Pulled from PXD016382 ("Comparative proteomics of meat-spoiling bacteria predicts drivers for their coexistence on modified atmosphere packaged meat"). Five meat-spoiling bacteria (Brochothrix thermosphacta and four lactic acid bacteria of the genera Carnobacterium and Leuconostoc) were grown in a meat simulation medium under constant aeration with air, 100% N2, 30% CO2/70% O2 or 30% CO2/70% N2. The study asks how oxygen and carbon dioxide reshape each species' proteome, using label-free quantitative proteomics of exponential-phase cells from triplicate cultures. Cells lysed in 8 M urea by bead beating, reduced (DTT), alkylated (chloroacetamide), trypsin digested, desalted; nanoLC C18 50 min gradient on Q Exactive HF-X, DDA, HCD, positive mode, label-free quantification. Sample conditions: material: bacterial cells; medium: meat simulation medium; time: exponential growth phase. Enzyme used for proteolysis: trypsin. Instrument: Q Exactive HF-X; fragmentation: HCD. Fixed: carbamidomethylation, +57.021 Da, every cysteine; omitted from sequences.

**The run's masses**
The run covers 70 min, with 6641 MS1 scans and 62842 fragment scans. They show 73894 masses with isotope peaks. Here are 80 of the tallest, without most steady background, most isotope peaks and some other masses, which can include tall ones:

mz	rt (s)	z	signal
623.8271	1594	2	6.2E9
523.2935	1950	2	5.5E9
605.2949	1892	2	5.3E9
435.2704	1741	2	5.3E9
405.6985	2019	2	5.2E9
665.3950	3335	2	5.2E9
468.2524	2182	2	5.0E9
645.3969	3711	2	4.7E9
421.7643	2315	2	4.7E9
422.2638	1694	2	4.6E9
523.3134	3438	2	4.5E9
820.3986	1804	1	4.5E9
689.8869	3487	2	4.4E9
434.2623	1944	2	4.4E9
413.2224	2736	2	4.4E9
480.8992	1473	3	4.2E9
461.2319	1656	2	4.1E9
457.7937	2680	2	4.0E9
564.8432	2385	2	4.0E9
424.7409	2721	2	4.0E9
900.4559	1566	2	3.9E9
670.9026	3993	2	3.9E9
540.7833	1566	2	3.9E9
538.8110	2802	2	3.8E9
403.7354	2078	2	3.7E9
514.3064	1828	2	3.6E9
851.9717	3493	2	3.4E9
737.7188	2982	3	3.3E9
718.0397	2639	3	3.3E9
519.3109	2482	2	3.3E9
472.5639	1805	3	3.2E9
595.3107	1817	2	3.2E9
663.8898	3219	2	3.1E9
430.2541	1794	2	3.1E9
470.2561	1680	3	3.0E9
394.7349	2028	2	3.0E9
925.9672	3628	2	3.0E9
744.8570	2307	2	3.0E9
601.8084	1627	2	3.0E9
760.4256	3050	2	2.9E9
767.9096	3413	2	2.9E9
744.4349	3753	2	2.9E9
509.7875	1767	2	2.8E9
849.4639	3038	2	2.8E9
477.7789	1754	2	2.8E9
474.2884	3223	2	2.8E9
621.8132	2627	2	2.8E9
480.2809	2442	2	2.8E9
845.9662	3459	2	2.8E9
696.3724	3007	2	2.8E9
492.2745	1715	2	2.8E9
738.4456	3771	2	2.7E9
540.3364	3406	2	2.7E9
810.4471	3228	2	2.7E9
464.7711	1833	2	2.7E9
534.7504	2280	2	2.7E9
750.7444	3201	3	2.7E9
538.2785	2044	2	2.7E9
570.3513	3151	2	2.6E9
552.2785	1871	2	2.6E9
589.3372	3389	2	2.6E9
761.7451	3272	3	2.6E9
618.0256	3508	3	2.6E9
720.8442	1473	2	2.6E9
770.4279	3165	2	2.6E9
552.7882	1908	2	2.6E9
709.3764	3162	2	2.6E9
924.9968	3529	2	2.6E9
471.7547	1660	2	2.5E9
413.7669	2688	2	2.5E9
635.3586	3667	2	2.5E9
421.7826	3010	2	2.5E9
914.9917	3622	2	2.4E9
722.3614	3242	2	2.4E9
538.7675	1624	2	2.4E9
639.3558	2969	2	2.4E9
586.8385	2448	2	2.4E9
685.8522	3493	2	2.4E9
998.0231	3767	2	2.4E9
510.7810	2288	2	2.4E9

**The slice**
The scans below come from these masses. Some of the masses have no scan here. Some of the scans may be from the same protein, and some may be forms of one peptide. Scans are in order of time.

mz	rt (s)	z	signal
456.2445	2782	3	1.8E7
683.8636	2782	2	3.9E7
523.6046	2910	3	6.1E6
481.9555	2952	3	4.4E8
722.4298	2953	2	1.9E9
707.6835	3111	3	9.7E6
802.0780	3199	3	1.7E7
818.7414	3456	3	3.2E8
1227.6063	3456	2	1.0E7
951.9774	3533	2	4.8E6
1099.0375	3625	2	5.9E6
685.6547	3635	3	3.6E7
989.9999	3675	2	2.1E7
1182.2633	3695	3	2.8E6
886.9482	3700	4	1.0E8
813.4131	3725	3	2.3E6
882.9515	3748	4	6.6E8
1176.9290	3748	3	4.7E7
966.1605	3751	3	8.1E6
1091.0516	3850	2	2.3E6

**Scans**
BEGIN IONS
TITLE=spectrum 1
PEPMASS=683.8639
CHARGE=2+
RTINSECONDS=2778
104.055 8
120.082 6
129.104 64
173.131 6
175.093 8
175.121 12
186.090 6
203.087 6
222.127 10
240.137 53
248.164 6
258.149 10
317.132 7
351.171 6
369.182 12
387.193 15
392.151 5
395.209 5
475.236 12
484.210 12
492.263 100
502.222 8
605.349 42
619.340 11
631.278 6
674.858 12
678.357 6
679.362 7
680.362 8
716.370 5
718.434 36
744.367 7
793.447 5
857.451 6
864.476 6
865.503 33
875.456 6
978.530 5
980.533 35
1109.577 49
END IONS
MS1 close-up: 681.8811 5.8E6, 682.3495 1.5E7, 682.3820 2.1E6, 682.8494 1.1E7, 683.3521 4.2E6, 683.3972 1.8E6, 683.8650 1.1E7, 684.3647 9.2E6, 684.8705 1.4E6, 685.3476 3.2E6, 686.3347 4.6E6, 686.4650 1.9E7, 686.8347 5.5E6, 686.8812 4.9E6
Peptide matches: {"EKEDFLLPGYR": 0.99}
Source protein: Pyruvate dehydrogenase E1 component subunit alpha (pdhA, A0AAW9K911)
Ions assigned: 120.082 is immonium F, 175.121 is y1, 240.137 is b2-H2O, 258.149 is b2, 369.182 is b3-H2O, 387.193 is b3, 392.151 is internal-EDF, 395.209 is y3, 475.236 is y4-NH3, 484.210 is b4-H2O, 492.263 is y4, 502.222 is b4, 605.349 is y5, 619.340 is y10++, 631.278 is b5-H2O, 674.858 is precursor-H2O++, 718.434 is y6, 744.367 is b6-H2O, 857.451 is b7-H2O, 865.503 is y7, 875.456 is b7, 980.533 is y8, 1109.577 is y9

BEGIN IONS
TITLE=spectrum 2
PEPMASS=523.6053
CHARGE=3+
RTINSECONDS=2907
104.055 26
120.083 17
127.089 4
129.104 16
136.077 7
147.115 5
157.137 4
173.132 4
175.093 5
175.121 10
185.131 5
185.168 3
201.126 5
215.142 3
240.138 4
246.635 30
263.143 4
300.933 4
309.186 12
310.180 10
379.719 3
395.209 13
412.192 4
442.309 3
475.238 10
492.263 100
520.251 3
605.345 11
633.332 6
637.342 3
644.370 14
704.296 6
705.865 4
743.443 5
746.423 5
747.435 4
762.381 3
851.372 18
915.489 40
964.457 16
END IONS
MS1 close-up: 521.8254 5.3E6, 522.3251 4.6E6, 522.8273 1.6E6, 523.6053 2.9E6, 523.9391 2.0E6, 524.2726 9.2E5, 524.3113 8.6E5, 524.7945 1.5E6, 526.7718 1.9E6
Compared with scan 1, this peptide measures about 202.08 Da heavier. Shared peaks include scan 1's y1, y3, y4 and y5. Shifted by that mass: scan 1's b4 to 704.296 (b6 here).
Peptide matches: {"AMEKEDFLLPGYR": 0.99}
Source protein: Pyruvate dehydrogenase E1 component subunit alpha (pdhA, A0AAW9K911)
Ions assigned: 104.055 is immonium M, 120.083 is immonium F, 136.077 is immonium Y, 175.093 is a2, 175.121 is y1, 246.635 is y4++, 395.209 is y3, 475.238 is y4-NH3, 492.263 is y4, 520.251 is internal-KEDF, 605.345 is y5, 704.296 is b6, 851.372 is b7, 964.457 is b8

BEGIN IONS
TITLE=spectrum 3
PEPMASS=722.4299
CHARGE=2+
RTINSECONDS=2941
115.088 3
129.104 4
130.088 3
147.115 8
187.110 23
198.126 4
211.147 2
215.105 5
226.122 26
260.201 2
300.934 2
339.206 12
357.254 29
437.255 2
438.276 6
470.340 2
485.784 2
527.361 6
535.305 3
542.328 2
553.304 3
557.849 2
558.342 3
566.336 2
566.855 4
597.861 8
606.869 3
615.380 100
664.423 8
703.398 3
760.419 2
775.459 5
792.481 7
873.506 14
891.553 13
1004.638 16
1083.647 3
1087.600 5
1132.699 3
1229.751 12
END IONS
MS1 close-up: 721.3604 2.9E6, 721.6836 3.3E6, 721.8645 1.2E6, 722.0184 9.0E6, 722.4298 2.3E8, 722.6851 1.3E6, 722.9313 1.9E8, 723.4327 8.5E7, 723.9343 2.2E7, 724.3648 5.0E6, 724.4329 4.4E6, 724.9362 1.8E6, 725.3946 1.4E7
Peptide matches: {"DVPQLVQHGLPLK": 0.99}
Source protein: Pyruvate dehydrogenase E1 component subunit alpha (pdhA, A0AAW9K911)
Ions assigned: 129.104 is y1-H2O, 130.088 is y1-NH3, 147.115 is y1, 187.110 is a2, 198.126 is internal-PQ-CO, 211.147 is internal-LP, 215.105 is b2, 226.122 is internal-PQ, 260.201 is y2, 339.206 is internal-PQL, 357.254 is y3, 438.276 is internal-VPQL, 470.340 is y4, 527.361 is y5, 553.304 is b5, 558.342 is y10-NH3++, 566.336 is internal-PQLVQ, 566.855 is y10++, 606.869 is y11-NH3++, 615.380 is y11++, 664.423 is y6, 703.398 is internal-PQLVQH, 775.459 is y7-NH3, 792.481 is y7, 891.553 is y8, 1004.638 is y9, 1087.600 is b10, 1132.699 is y10, 1229.751 is y11

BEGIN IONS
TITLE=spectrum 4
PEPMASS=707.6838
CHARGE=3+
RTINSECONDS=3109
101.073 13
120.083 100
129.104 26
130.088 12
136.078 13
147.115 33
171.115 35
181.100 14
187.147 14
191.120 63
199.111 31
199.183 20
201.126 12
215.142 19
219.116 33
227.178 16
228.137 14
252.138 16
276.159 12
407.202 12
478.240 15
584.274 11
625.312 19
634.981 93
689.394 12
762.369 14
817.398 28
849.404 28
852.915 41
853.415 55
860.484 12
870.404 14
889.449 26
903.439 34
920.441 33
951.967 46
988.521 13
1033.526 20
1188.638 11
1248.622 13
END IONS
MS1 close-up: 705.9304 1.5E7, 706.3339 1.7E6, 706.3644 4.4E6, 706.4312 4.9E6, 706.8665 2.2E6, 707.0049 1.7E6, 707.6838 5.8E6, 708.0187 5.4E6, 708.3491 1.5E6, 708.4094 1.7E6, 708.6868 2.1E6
Peptide matches: {"FAPTAGQEASQLASHFAMEK": 0.99}
Source protein: Pyruvate dehydrogenase E1 component subunit alpha (pdhA, A0AAW9K911)
Ions assigned: 101.073 is immonium Q, 120.083 is immonium F, 129.104 is y1-H2O, 130.088 is y1-NH3, 147.115 is y1, 171.115 is internal-PT-CO, 181.100 is internal-PT-H2O, 191.120 is a2, 199.111 is internal-PT, 219.116 is b2, 276.159 is y2, 407.202 is y3, 478.240 is y4, 584.274 is internal-PTAGQE, 625.312 is y5, 634.981 is y18+++, 762.369 is y6, 817.398 is y15++, 849.404 is y7, 852.915 is y16++, 853.415 is y16++ iso1, 903.439 is y17++, 920.441 is y8, 951.967 is y18++, 1033.526 is y9, 1248.622 is y11

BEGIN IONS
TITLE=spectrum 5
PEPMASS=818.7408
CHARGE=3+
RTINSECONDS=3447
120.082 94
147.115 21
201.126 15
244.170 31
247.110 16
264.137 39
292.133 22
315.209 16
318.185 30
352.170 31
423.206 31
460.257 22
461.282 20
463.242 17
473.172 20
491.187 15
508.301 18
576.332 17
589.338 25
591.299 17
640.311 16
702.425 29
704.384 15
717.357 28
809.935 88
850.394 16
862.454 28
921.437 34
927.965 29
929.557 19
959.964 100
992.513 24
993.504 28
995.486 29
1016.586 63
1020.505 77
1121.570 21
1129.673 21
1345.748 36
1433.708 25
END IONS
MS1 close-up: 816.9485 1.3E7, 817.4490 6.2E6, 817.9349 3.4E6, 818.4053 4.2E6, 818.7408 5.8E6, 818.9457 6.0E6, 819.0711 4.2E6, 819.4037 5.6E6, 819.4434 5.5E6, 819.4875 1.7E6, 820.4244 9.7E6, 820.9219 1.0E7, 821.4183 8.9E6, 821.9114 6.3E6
Peptide matches: {"RGQFMTEAVPSGAGAMSAIMGLDR with an M+1 precursor": 0.90}
Ions assigned: 120.082 is immonium F, 460.257 is y4, 591.299 is y5, 704.384 is y6, 717.357 is y15++, 850.394 is b7, 862.454 is y8, 921.437 is b8, 992.513 is a9, 993.504 is y9, 1020.505 is b9, 1433.708 is y15
Looks chimeric with: QYSELSNLLQNSLK/2 at m/z 818.94, with 147.115 is y1, 292.133 is b2, 589.338 is y5, 702.425 is y6, 929.557 is y8, 1016.586 is y9, 1129.673 is y10, 1345.748 is y12

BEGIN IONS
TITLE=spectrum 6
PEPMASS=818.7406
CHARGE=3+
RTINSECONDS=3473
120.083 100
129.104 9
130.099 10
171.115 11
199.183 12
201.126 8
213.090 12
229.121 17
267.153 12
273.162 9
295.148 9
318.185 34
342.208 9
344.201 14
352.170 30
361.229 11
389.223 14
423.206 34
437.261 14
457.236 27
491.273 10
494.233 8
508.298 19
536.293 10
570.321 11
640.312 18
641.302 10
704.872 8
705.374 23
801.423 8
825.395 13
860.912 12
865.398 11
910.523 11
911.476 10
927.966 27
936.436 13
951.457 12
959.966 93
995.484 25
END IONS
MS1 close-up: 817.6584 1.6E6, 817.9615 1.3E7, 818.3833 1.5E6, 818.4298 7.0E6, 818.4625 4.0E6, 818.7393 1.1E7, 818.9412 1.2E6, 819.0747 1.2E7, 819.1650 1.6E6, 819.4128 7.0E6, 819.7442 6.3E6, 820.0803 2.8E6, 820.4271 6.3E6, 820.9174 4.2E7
Peptide matches: {"LGFFAPTAGQEASQLASHFAM[+15.9949]EK": 0.90}
Source protein: Pyruvate dehydrogenase E1 component subunit alpha (pdhA, A0AAW9K911)
Ions assigned: 120.083 is immonium F, 129.104 is y1-H2O, 171.115 is b2, 267.153 is internal-FF-CO, 295.148 is internal-FF, 318.185 is b3, 352.170 is internal-GFF, 423.206 is internal-GFFA, 494.233 is y4, 508.298 is a5, 536.293 is b5, 641.302 is y5, 825.395 is y15++, 860.912 is y16++, 865.398 is y7, 927.966 is y18-CH4SO++, 936.436 is y8, 951.457 is y18-NH3++, 959.966 is y18++, 995.484 is y19++

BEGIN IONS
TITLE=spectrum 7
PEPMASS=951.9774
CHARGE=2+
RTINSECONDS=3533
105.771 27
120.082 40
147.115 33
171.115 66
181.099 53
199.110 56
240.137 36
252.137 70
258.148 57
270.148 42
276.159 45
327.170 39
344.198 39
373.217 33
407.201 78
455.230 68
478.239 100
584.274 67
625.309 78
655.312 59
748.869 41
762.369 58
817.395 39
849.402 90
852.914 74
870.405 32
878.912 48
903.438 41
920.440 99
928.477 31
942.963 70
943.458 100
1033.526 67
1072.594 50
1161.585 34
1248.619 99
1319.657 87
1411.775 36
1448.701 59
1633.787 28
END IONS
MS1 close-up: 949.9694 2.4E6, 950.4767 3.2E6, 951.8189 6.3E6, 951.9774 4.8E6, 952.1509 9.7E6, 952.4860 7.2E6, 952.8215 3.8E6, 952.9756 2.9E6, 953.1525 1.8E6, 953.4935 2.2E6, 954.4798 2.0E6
Compared with scan 4, this peptide measures about 218.09 Da lighter. Shared peaks include scan 4's y6, y7, y8, y9, y11, y15++, y16++ and y17++.
Peptide matches: {"PTAGQEASQLASHFAMEK": 0.90}
Source protein: Pyruvate dehydrogenase E1 component subunit alpha (pdhA, A0AAW9K911)
Ions assigned: 120.082 is immonium F, 147.115 is y1, 171.115 is a2, 181.099 is b2-H2O, 199.110 is b2, 252.137 is b3-H2O, 258.148 is y2-H2O, 270.148 is b3, 276.159 is y2, 327.170 is b4, 407.201 is y3, 455.230 is b5, 478.239 is y4, 584.274 is b6, 625.309 is y5, 655.312 is b7, 748.869 is b15++, 762.369 is y6, 817.395 is y15++, 849.402 is y7, 852.914 is y16++, 870.405 is b9, 878.912 is b17++, 903.438 is y17++, 920.440 is y8, 942.963 is precursor-H2O++, 943.458 is precursor-NH3++, 1033.526 is y9, 1161.585 is y10, 1248.619 is y11, 1319.657 is y12, 1448.701 is y13, 1633.787 is y15

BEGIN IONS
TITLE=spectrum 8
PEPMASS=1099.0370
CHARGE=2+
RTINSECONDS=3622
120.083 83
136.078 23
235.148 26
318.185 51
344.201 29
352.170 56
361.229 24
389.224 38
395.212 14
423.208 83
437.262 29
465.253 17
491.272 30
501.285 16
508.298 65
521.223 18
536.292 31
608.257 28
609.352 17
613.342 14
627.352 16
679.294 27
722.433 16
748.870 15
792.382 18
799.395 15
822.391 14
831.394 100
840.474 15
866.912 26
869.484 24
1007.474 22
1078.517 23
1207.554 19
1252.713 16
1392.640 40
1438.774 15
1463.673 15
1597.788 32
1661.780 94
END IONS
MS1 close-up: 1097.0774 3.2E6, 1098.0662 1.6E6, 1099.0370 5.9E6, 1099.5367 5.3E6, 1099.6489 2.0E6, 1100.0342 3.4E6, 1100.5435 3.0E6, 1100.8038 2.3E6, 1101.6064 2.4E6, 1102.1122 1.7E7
Compared with scan 6, the neutral mass is about 257.14 Da lighter. Recurring here: that scan's b3 and b5. Moved by the same mass, divided by the ion's charge: that scan's y7 to 608.257 (y5 here), y8 to 679.294 (y6 here), y18++ to 831.394 (y16++ here), y19++ to 866.912 (y17++ here).
Peptide matches: {"LGFFAPTAGQEASQLASHFAM[+15.9949]": 0.95, "LGFFAPTAGQEASQLASH[+15.9949]FAM": 0.05}
Source protein: Pyruvate dehydrogenase E1 component subunit alpha (pdhA, A0AAW9K911)
Ions assigned (top candidate): 120.083 is immonium F, 318.185 is b3, 352.170 is internal-GFF, 423.208 is internal-GFFA, 437.262 is a4, 465.253 is b4, 508.298 is a5, 521.223 is y4, 536.292 is b5, 608.257 is y5, 679.294 is y6, 792.382 is y7, 799.395 is y16-CH4SO++, 822.391 is y16-H2O++, 831.394 is y16++, 866.912 is y17++, 1007.474 is y9, 1078.517 is y10, 1207.554 is y11, 1392.640 is y13, 1463.673 is y14, 1597.788 is y16-CH4SO, 1661.780 is y16

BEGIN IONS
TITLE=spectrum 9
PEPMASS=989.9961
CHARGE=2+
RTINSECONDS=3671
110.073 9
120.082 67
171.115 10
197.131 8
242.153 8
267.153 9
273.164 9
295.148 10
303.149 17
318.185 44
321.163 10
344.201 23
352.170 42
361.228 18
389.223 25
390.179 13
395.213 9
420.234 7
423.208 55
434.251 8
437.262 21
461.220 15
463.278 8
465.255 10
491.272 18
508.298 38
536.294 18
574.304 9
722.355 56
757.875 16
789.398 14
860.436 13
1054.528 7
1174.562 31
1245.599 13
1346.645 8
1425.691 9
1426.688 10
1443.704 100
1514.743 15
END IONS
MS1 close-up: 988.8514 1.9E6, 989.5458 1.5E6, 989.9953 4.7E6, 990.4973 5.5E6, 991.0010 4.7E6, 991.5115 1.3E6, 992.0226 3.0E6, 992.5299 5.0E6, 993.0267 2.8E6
Against scan 8, the neutral mass is about 218.08 Da lighter. The peaks in common include that scan's b3, b4 and b5. Shifted by that mass: that scan's y4 to 303.149 (y2 here), y5 to 390.179 (y3 here), y6 to 461.220 (y4 here), y7 to 574.304 (y5 here), y9 to 789.398 (y7 here).
Peptide matches: {"LGFFAPTAGQEASQLASHF": 0.99}
Source protein: Pyruvate dehydrogenase E1 component subunit alpha (pdhA, A0AAW9K911)
Ions assigned: 110.073 is immonium H, 120.082 is immonium F, 171.115 is b2, 242.153 is internal-QL, 267.153 is internal-FF-CO, 295.148 is internal-FF, 303.149 is y2, 318.185 is b3, 352.170 is internal-GFF, 390.179 is y3, 423.208 is internal-GFFA, 437.262 is a4, 461.220 is y4, 465.255 is b4, 508.298 is a5, 536.294 is b5, 574.304 is y5, 722.355 is y14++, 757.875 is y15++, 789.398 is y7, 860.436 is y8, 1174.562 is y11, 1245.599 is y12, 1346.645 is y13, 1425.691 is y14-H2O, 1426.688 is y14-NH3, 1443.704 is y14, 1514.743 is y15

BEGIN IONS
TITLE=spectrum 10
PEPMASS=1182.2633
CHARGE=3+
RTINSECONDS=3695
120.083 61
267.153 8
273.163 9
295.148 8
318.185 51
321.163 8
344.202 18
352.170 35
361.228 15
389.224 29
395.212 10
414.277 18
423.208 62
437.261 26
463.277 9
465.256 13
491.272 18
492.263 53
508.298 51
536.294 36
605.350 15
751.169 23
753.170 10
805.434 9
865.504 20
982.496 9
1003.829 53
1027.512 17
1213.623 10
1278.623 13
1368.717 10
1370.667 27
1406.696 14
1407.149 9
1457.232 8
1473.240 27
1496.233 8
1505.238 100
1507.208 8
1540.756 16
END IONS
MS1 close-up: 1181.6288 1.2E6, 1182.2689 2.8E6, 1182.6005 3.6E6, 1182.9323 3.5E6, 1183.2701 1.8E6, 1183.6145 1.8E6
Compared with scan 6, this peptide measures about 1090.57 Da heavier. The peaks in common include that scan's b3 and b5. Moved by the same mass, divided by the ion's charge: scan 6's y15++ to 1370.667 (y24++ here), y18++ to 1505.238 (y27++ here), y19++ to 1540.756 (y28++ here).
Peptide matches: {"LGFFAPTAGQEASQLASHFAM[+15.9949]EKEDFLLPGYR": 0.60}
Source protein: Pyruvate dehydrogenase E1 component subunit alpha (pdhA, A0AAW9K911), if the peptide is right
Ions assigned: 120.083 is immonium F, 267.153 is internal-FF-CO, 295.148 is internal-FF, 318.185 is b3, 321.163 is y2-NH3, 352.170 is internal-GFF, 395.212 is y3, 423.208 is internal-GFFA, 437.261 is a4, 465.256 is b4, 492.263 is y4, 508.298 is a5, 536.294 is b5, 605.350 is y5, 805.434 is b8, 865.504 is y7, 1370.667 is y24++, 1473.240 is y27-CH4SO++, 1496.233 is y27-H2O++, 1505.238 is y27++, 1540.756 is y28++

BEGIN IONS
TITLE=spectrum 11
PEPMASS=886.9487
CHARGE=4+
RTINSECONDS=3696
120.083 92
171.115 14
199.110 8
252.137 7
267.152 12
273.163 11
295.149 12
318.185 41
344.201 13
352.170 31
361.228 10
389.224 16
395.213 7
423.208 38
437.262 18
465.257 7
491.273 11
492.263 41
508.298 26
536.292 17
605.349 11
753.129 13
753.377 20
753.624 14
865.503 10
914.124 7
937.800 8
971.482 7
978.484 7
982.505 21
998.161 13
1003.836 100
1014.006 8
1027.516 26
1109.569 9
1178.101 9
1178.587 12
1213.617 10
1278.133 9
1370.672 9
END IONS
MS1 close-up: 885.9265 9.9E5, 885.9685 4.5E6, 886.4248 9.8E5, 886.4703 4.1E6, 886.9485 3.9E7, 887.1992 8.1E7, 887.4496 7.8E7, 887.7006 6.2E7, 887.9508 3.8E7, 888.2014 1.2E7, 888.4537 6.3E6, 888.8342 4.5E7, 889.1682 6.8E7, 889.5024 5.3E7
Against scan 6, this peptide measures about 1090.57 Da heavier. Recurring here: that scan's b2, b3 and b5. Moved by the same mass, divided by the ion's charge: scan 6's y15++ to 1370.672 (y24++ here).
Peptide matches: {"LGFFAPTAGQEASQLASHFAM[+15.9949]EKEDFLLPGYR": 0.90}
Source protein: Pyruvate dehydrogenase E1 component subunit alpha (pdhA, A0AAW9K911)
Ions assigned: 120.083 is immonium F, 171.115 is b2, 199.110 is internal-PT, 267.152 is internal-FF-CO, 295.149 is internal-FF, 318.185 is b3, 352.170 is internal-GFF, 395.213 is y3, 423.208 is internal-GFFA, 437.262 is a4, 465.257 is b4, 492.263 is y4, 508.298 is a5, 536.292 is b5, 605.349 is y5, 865.503 is y7, 914.124 is y24+++, 937.800 is y25+++, 971.482 is y26+++, 978.484 is y16++, 1003.836 is y27+++, 1014.006 is y17++, 1027.516 is y28+++, 1109.569 is y9, 1178.101 is y20++, 1213.617 is y21++, 1278.133 is y22++, 1370.672 is y24++

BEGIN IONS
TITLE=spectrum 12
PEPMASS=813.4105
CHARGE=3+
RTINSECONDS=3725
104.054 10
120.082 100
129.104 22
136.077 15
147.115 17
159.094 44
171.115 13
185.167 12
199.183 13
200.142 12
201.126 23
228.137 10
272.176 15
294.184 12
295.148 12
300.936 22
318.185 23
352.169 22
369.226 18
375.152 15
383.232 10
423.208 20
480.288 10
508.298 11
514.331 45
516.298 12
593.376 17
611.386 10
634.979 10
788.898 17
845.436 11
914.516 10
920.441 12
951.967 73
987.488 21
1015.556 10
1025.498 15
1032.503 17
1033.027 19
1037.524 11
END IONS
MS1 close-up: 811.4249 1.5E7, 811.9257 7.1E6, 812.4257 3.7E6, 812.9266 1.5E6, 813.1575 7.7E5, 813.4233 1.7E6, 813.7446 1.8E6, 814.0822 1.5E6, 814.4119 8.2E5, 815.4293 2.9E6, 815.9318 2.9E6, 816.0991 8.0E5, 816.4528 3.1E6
Relative to scan 6, the neutral mass is about 15.99 Da lighter. The peaks in common include that scan's b2 and b3. Moved by the same mass, divided by the ion's charge: scan 6's y8 to 920.441, y18++ to 951.967, y19++ to 987.488.
Peptide matches: {"LGFFAPTAGQEASQLASHFAMEK": 0.90}
Source protein: Pyruvate dehydrogenase E1 component subunit alpha (pdhA, A0AAW9K911)
Ions assigned: 104.054 is immonium M, 120.082 is immonium F, 129.104 is y1-H2O, 147.115 is y1, 171.115 is b2, 318.185 is b3, 352.169 is internal-GFF, 423.208 is internal-GFFA, 920.441 is y8, 951.967 is y18++, 987.488 is y19++

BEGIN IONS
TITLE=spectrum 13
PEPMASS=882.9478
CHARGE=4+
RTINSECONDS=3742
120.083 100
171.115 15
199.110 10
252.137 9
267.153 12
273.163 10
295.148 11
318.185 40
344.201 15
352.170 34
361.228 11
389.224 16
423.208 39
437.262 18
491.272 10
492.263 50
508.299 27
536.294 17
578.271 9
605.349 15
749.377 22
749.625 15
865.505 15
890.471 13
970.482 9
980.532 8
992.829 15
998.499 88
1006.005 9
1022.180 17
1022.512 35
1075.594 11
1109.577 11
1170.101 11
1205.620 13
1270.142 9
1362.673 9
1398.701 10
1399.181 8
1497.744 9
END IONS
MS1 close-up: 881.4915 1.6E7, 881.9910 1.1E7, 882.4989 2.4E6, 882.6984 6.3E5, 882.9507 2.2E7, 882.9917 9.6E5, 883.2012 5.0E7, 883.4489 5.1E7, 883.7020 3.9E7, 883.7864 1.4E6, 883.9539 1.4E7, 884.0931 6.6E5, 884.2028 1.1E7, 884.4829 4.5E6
Against scan 11, the neutral mass is about 16.00 Da lighter. Shared peaks include that scan's b2, b3, b5, y4, y5, y7 and y9. Moved by the same mass, divided by the ion's charge: scan 11's y16++ to 970.482, y17++ to 1006.005, y20++ to 1170.101, y21++ to 1205.620, y22++ to 1270.142.
Peptide matches: {"LGFFAPTAGQEASQLASHFAMEKEDFLLPGYR": 0.99}
Source protein: Pyruvate dehydrogenase E1 component subunit alpha (pdhA, A0AAW9K911)
Ions assigned: 120.083 is immonium F, 171.115 is b2, 199.110 is internal-PT, 267.153 is internal-FF-CO, 295.148 is internal-FF, 318.185 is b3, 352.170 is internal-GFF, 423.208 is internal-GFFA, 492.263 is y4, 508.299 is a5, 536.294 is b5, 605.349 is y5, 749.377 is y12++, 865.505 is y7, 970.482 is y16++, 980.532 is y8, 998.499 is y27+++, 1006.005 is y17++, 1022.180 is y28+++, 1022.512 is y28+++ iso1, 1109.577 is y9, 1170.101 is y20++, 1205.620 is y21++, 1270.142 is y22++, 1362.673 is y24++

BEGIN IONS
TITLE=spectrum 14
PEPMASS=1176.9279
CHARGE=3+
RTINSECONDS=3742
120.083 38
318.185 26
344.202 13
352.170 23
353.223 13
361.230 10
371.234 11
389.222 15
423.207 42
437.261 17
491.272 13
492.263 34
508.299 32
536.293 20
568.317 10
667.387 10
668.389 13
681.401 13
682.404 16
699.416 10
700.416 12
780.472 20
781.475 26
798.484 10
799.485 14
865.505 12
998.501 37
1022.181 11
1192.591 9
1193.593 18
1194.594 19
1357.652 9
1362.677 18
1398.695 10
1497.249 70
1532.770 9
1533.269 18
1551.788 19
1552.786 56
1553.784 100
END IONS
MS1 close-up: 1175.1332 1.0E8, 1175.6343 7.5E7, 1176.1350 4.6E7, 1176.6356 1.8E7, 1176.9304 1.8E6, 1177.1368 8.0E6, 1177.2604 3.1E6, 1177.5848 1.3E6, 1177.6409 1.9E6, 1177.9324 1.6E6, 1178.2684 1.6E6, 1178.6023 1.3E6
Same neutral mass as scan 13, at another charge and at about the same time. Recurring here: scan 13's b3, b5, y4, y7 and y24++.
Peptide matches: {"LGFFAPTAGQEASQLASHFAMEKEDFLLPGYR": 0.60}
Source protein: Pyruvate dehydrogenase E1 component subunit alpha (pdhA, A0AAW9K911), if the peptide is right
Ions assigned: 120.083 is immonium F, 318.185 is b3, 352.170 is internal-GFF, 423.207 is internal-GFFA, 492.263 is y4, 508.299 is a5, 536.293 is b5, 865.505 is y7, 1362.677 is y24++, 1497.249 is y27++, 1532.770 is y28++, 1533.269 is y28++ iso1

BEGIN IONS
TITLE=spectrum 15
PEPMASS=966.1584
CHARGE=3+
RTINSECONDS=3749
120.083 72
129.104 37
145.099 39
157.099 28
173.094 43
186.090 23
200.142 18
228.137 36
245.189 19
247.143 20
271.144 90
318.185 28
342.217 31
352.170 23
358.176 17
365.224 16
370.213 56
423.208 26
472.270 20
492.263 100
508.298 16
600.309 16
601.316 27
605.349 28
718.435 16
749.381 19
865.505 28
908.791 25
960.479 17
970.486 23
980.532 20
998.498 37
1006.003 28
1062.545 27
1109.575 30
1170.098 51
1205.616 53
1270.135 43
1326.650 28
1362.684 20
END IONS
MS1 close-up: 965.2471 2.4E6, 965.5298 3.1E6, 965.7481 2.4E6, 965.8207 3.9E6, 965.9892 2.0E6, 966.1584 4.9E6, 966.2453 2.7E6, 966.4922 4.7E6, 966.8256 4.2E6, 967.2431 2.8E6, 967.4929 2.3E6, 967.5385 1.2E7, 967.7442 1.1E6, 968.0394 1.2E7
Relative to scan 13, this peptide measures about 632.31 Da lighter. Recurring here: that scan's y9, y12++, y16++, y17++, y20++, y21++, y22++ and y24++.
Peptide matches: {"TAGQEASQLASHFAMEKEDFLLPGYR": 0.90}
Source protein: Pyruvate dehydrogenase E1 component subunit alpha (pdhA, A0AAW9K911)
Ions assigned: 120.083 is immonium F, 145.099 is a2, 173.094 is b2, 186.090 is internal-GQ, 358.176 is b4, 492.263 is y4, 605.349 is y5, 718.435 is y6, 749.381 is y12++, 865.505 is y7, 908.791 is y24+++, 960.479 is precursor-NH3+++, 970.486 is y16++, 980.532 is y8, 1006.003 is y17++, 1062.545 is y18++, 1109.575 is y9, 1170.098 is y20++, 1205.616 is y21++, 1270.135 is y22++, 1362.684 is y24++

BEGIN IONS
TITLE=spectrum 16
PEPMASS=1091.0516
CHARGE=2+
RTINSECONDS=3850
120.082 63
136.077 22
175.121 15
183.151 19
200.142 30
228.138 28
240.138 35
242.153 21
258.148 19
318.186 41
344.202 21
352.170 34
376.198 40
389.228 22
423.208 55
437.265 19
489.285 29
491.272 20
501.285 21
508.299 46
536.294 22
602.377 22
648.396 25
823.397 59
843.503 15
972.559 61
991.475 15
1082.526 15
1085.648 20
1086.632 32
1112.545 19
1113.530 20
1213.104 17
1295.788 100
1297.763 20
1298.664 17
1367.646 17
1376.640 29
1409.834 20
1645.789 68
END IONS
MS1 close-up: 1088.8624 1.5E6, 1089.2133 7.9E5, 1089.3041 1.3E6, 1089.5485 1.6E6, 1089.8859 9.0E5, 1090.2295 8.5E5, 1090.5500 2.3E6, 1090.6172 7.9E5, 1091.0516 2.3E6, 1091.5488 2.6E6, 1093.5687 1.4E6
Relative to scan 8, this peptide measures about 15.97 Da lighter. Recurring here: scan 8's b3 and b5. Shifted by that mass, divided by the ion's charge: scan 8's y13 to 1376.640, y16 to 1645.789, y16++ to 823.397.
Peptide matches: {"LGFFAPTAGQEASQLASHFAM": 0.60}
Source protein: Pyruvate dehydrogenase E1 component subunit alpha (pdhA, A0AAW9K911), if the peptide is right
Ions assigned: 120.082 is immonium F, 318.186 is b3, 352.170 is internal-GFF, 423.208 is internal-GFFA, 508.299 is a5, 536.294 is b5, 823.397 is y16++, 991.475 is y9, 1082.526 is precursor-NH3++, 1376.640 is y13, 1645.789 is y16

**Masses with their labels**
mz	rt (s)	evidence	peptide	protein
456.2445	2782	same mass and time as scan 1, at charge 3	EKEDFLLPGYR	pdhA
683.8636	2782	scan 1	EKEDFLLPGYR	pdhA
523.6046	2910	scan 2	AMEKEDFLLPGYR	pdhA
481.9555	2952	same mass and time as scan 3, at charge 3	DVPQLVQHGLPLK	pdhA
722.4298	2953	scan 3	DVPQLVQHGLPLK	pdhA
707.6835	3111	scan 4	FAPTAGQEASQLASHFAMEK	pdhA
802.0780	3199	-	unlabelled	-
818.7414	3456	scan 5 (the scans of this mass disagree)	RGQFMTEAVPSGAGAMSAIMGLDR with an M+1 precursor	-
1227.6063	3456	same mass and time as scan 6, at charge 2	LGFFAPTAGQEASQLASHFAM[+15.9949]EK	pdhA
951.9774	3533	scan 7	PTAGQEASQLASHFAMEK	pdhA
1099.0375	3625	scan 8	LGFFAPTAGQEASQLASHFAM[+15.9949] (site uncertain)	pdhA
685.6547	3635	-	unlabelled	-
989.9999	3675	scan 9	LGFFAPTAGQEASQLASHF	pdhA
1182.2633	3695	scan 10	LGFFAPTAGQEASQLASHFAM[+15.9949]EKEDFLLPGYR (uncertain)	pdhA, if the peptide is right
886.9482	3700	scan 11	LGFFAPTAGQEASQLASHFAM[+15.9949]EKEDFLLPGYR	pdhA
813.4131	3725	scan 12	LGFFAPTAGQEASQLASHFAMEK	pdhA
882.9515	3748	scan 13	LGFFAPTAGQEASQLASHFAMEKEDFLLPGYR	pdhA
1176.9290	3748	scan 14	LGFFAPTAGQEASQLASHFAMEKEDFLLPGYR (uncertain)	pdhA, if the peptide is right
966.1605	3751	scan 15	TAGQEASQLASHFAMEKEDFLLPGYR	pdhA
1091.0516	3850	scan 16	LGFFAPTAGQEASQLASHFAM (uncertain)	pdhA, if the peptide is right

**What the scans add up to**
- Scans 1, 2, 3, 4, 6, 7, 8, 9, 11, 12, 13 and 15: 10 peptides of Pyruvate dehydrogenase E1 component subunit alpha (pdhA, A0AAW9K911). These scans cover residues 74-118 of its 370 residues. Scans 10, 14 and 16 may belong here too.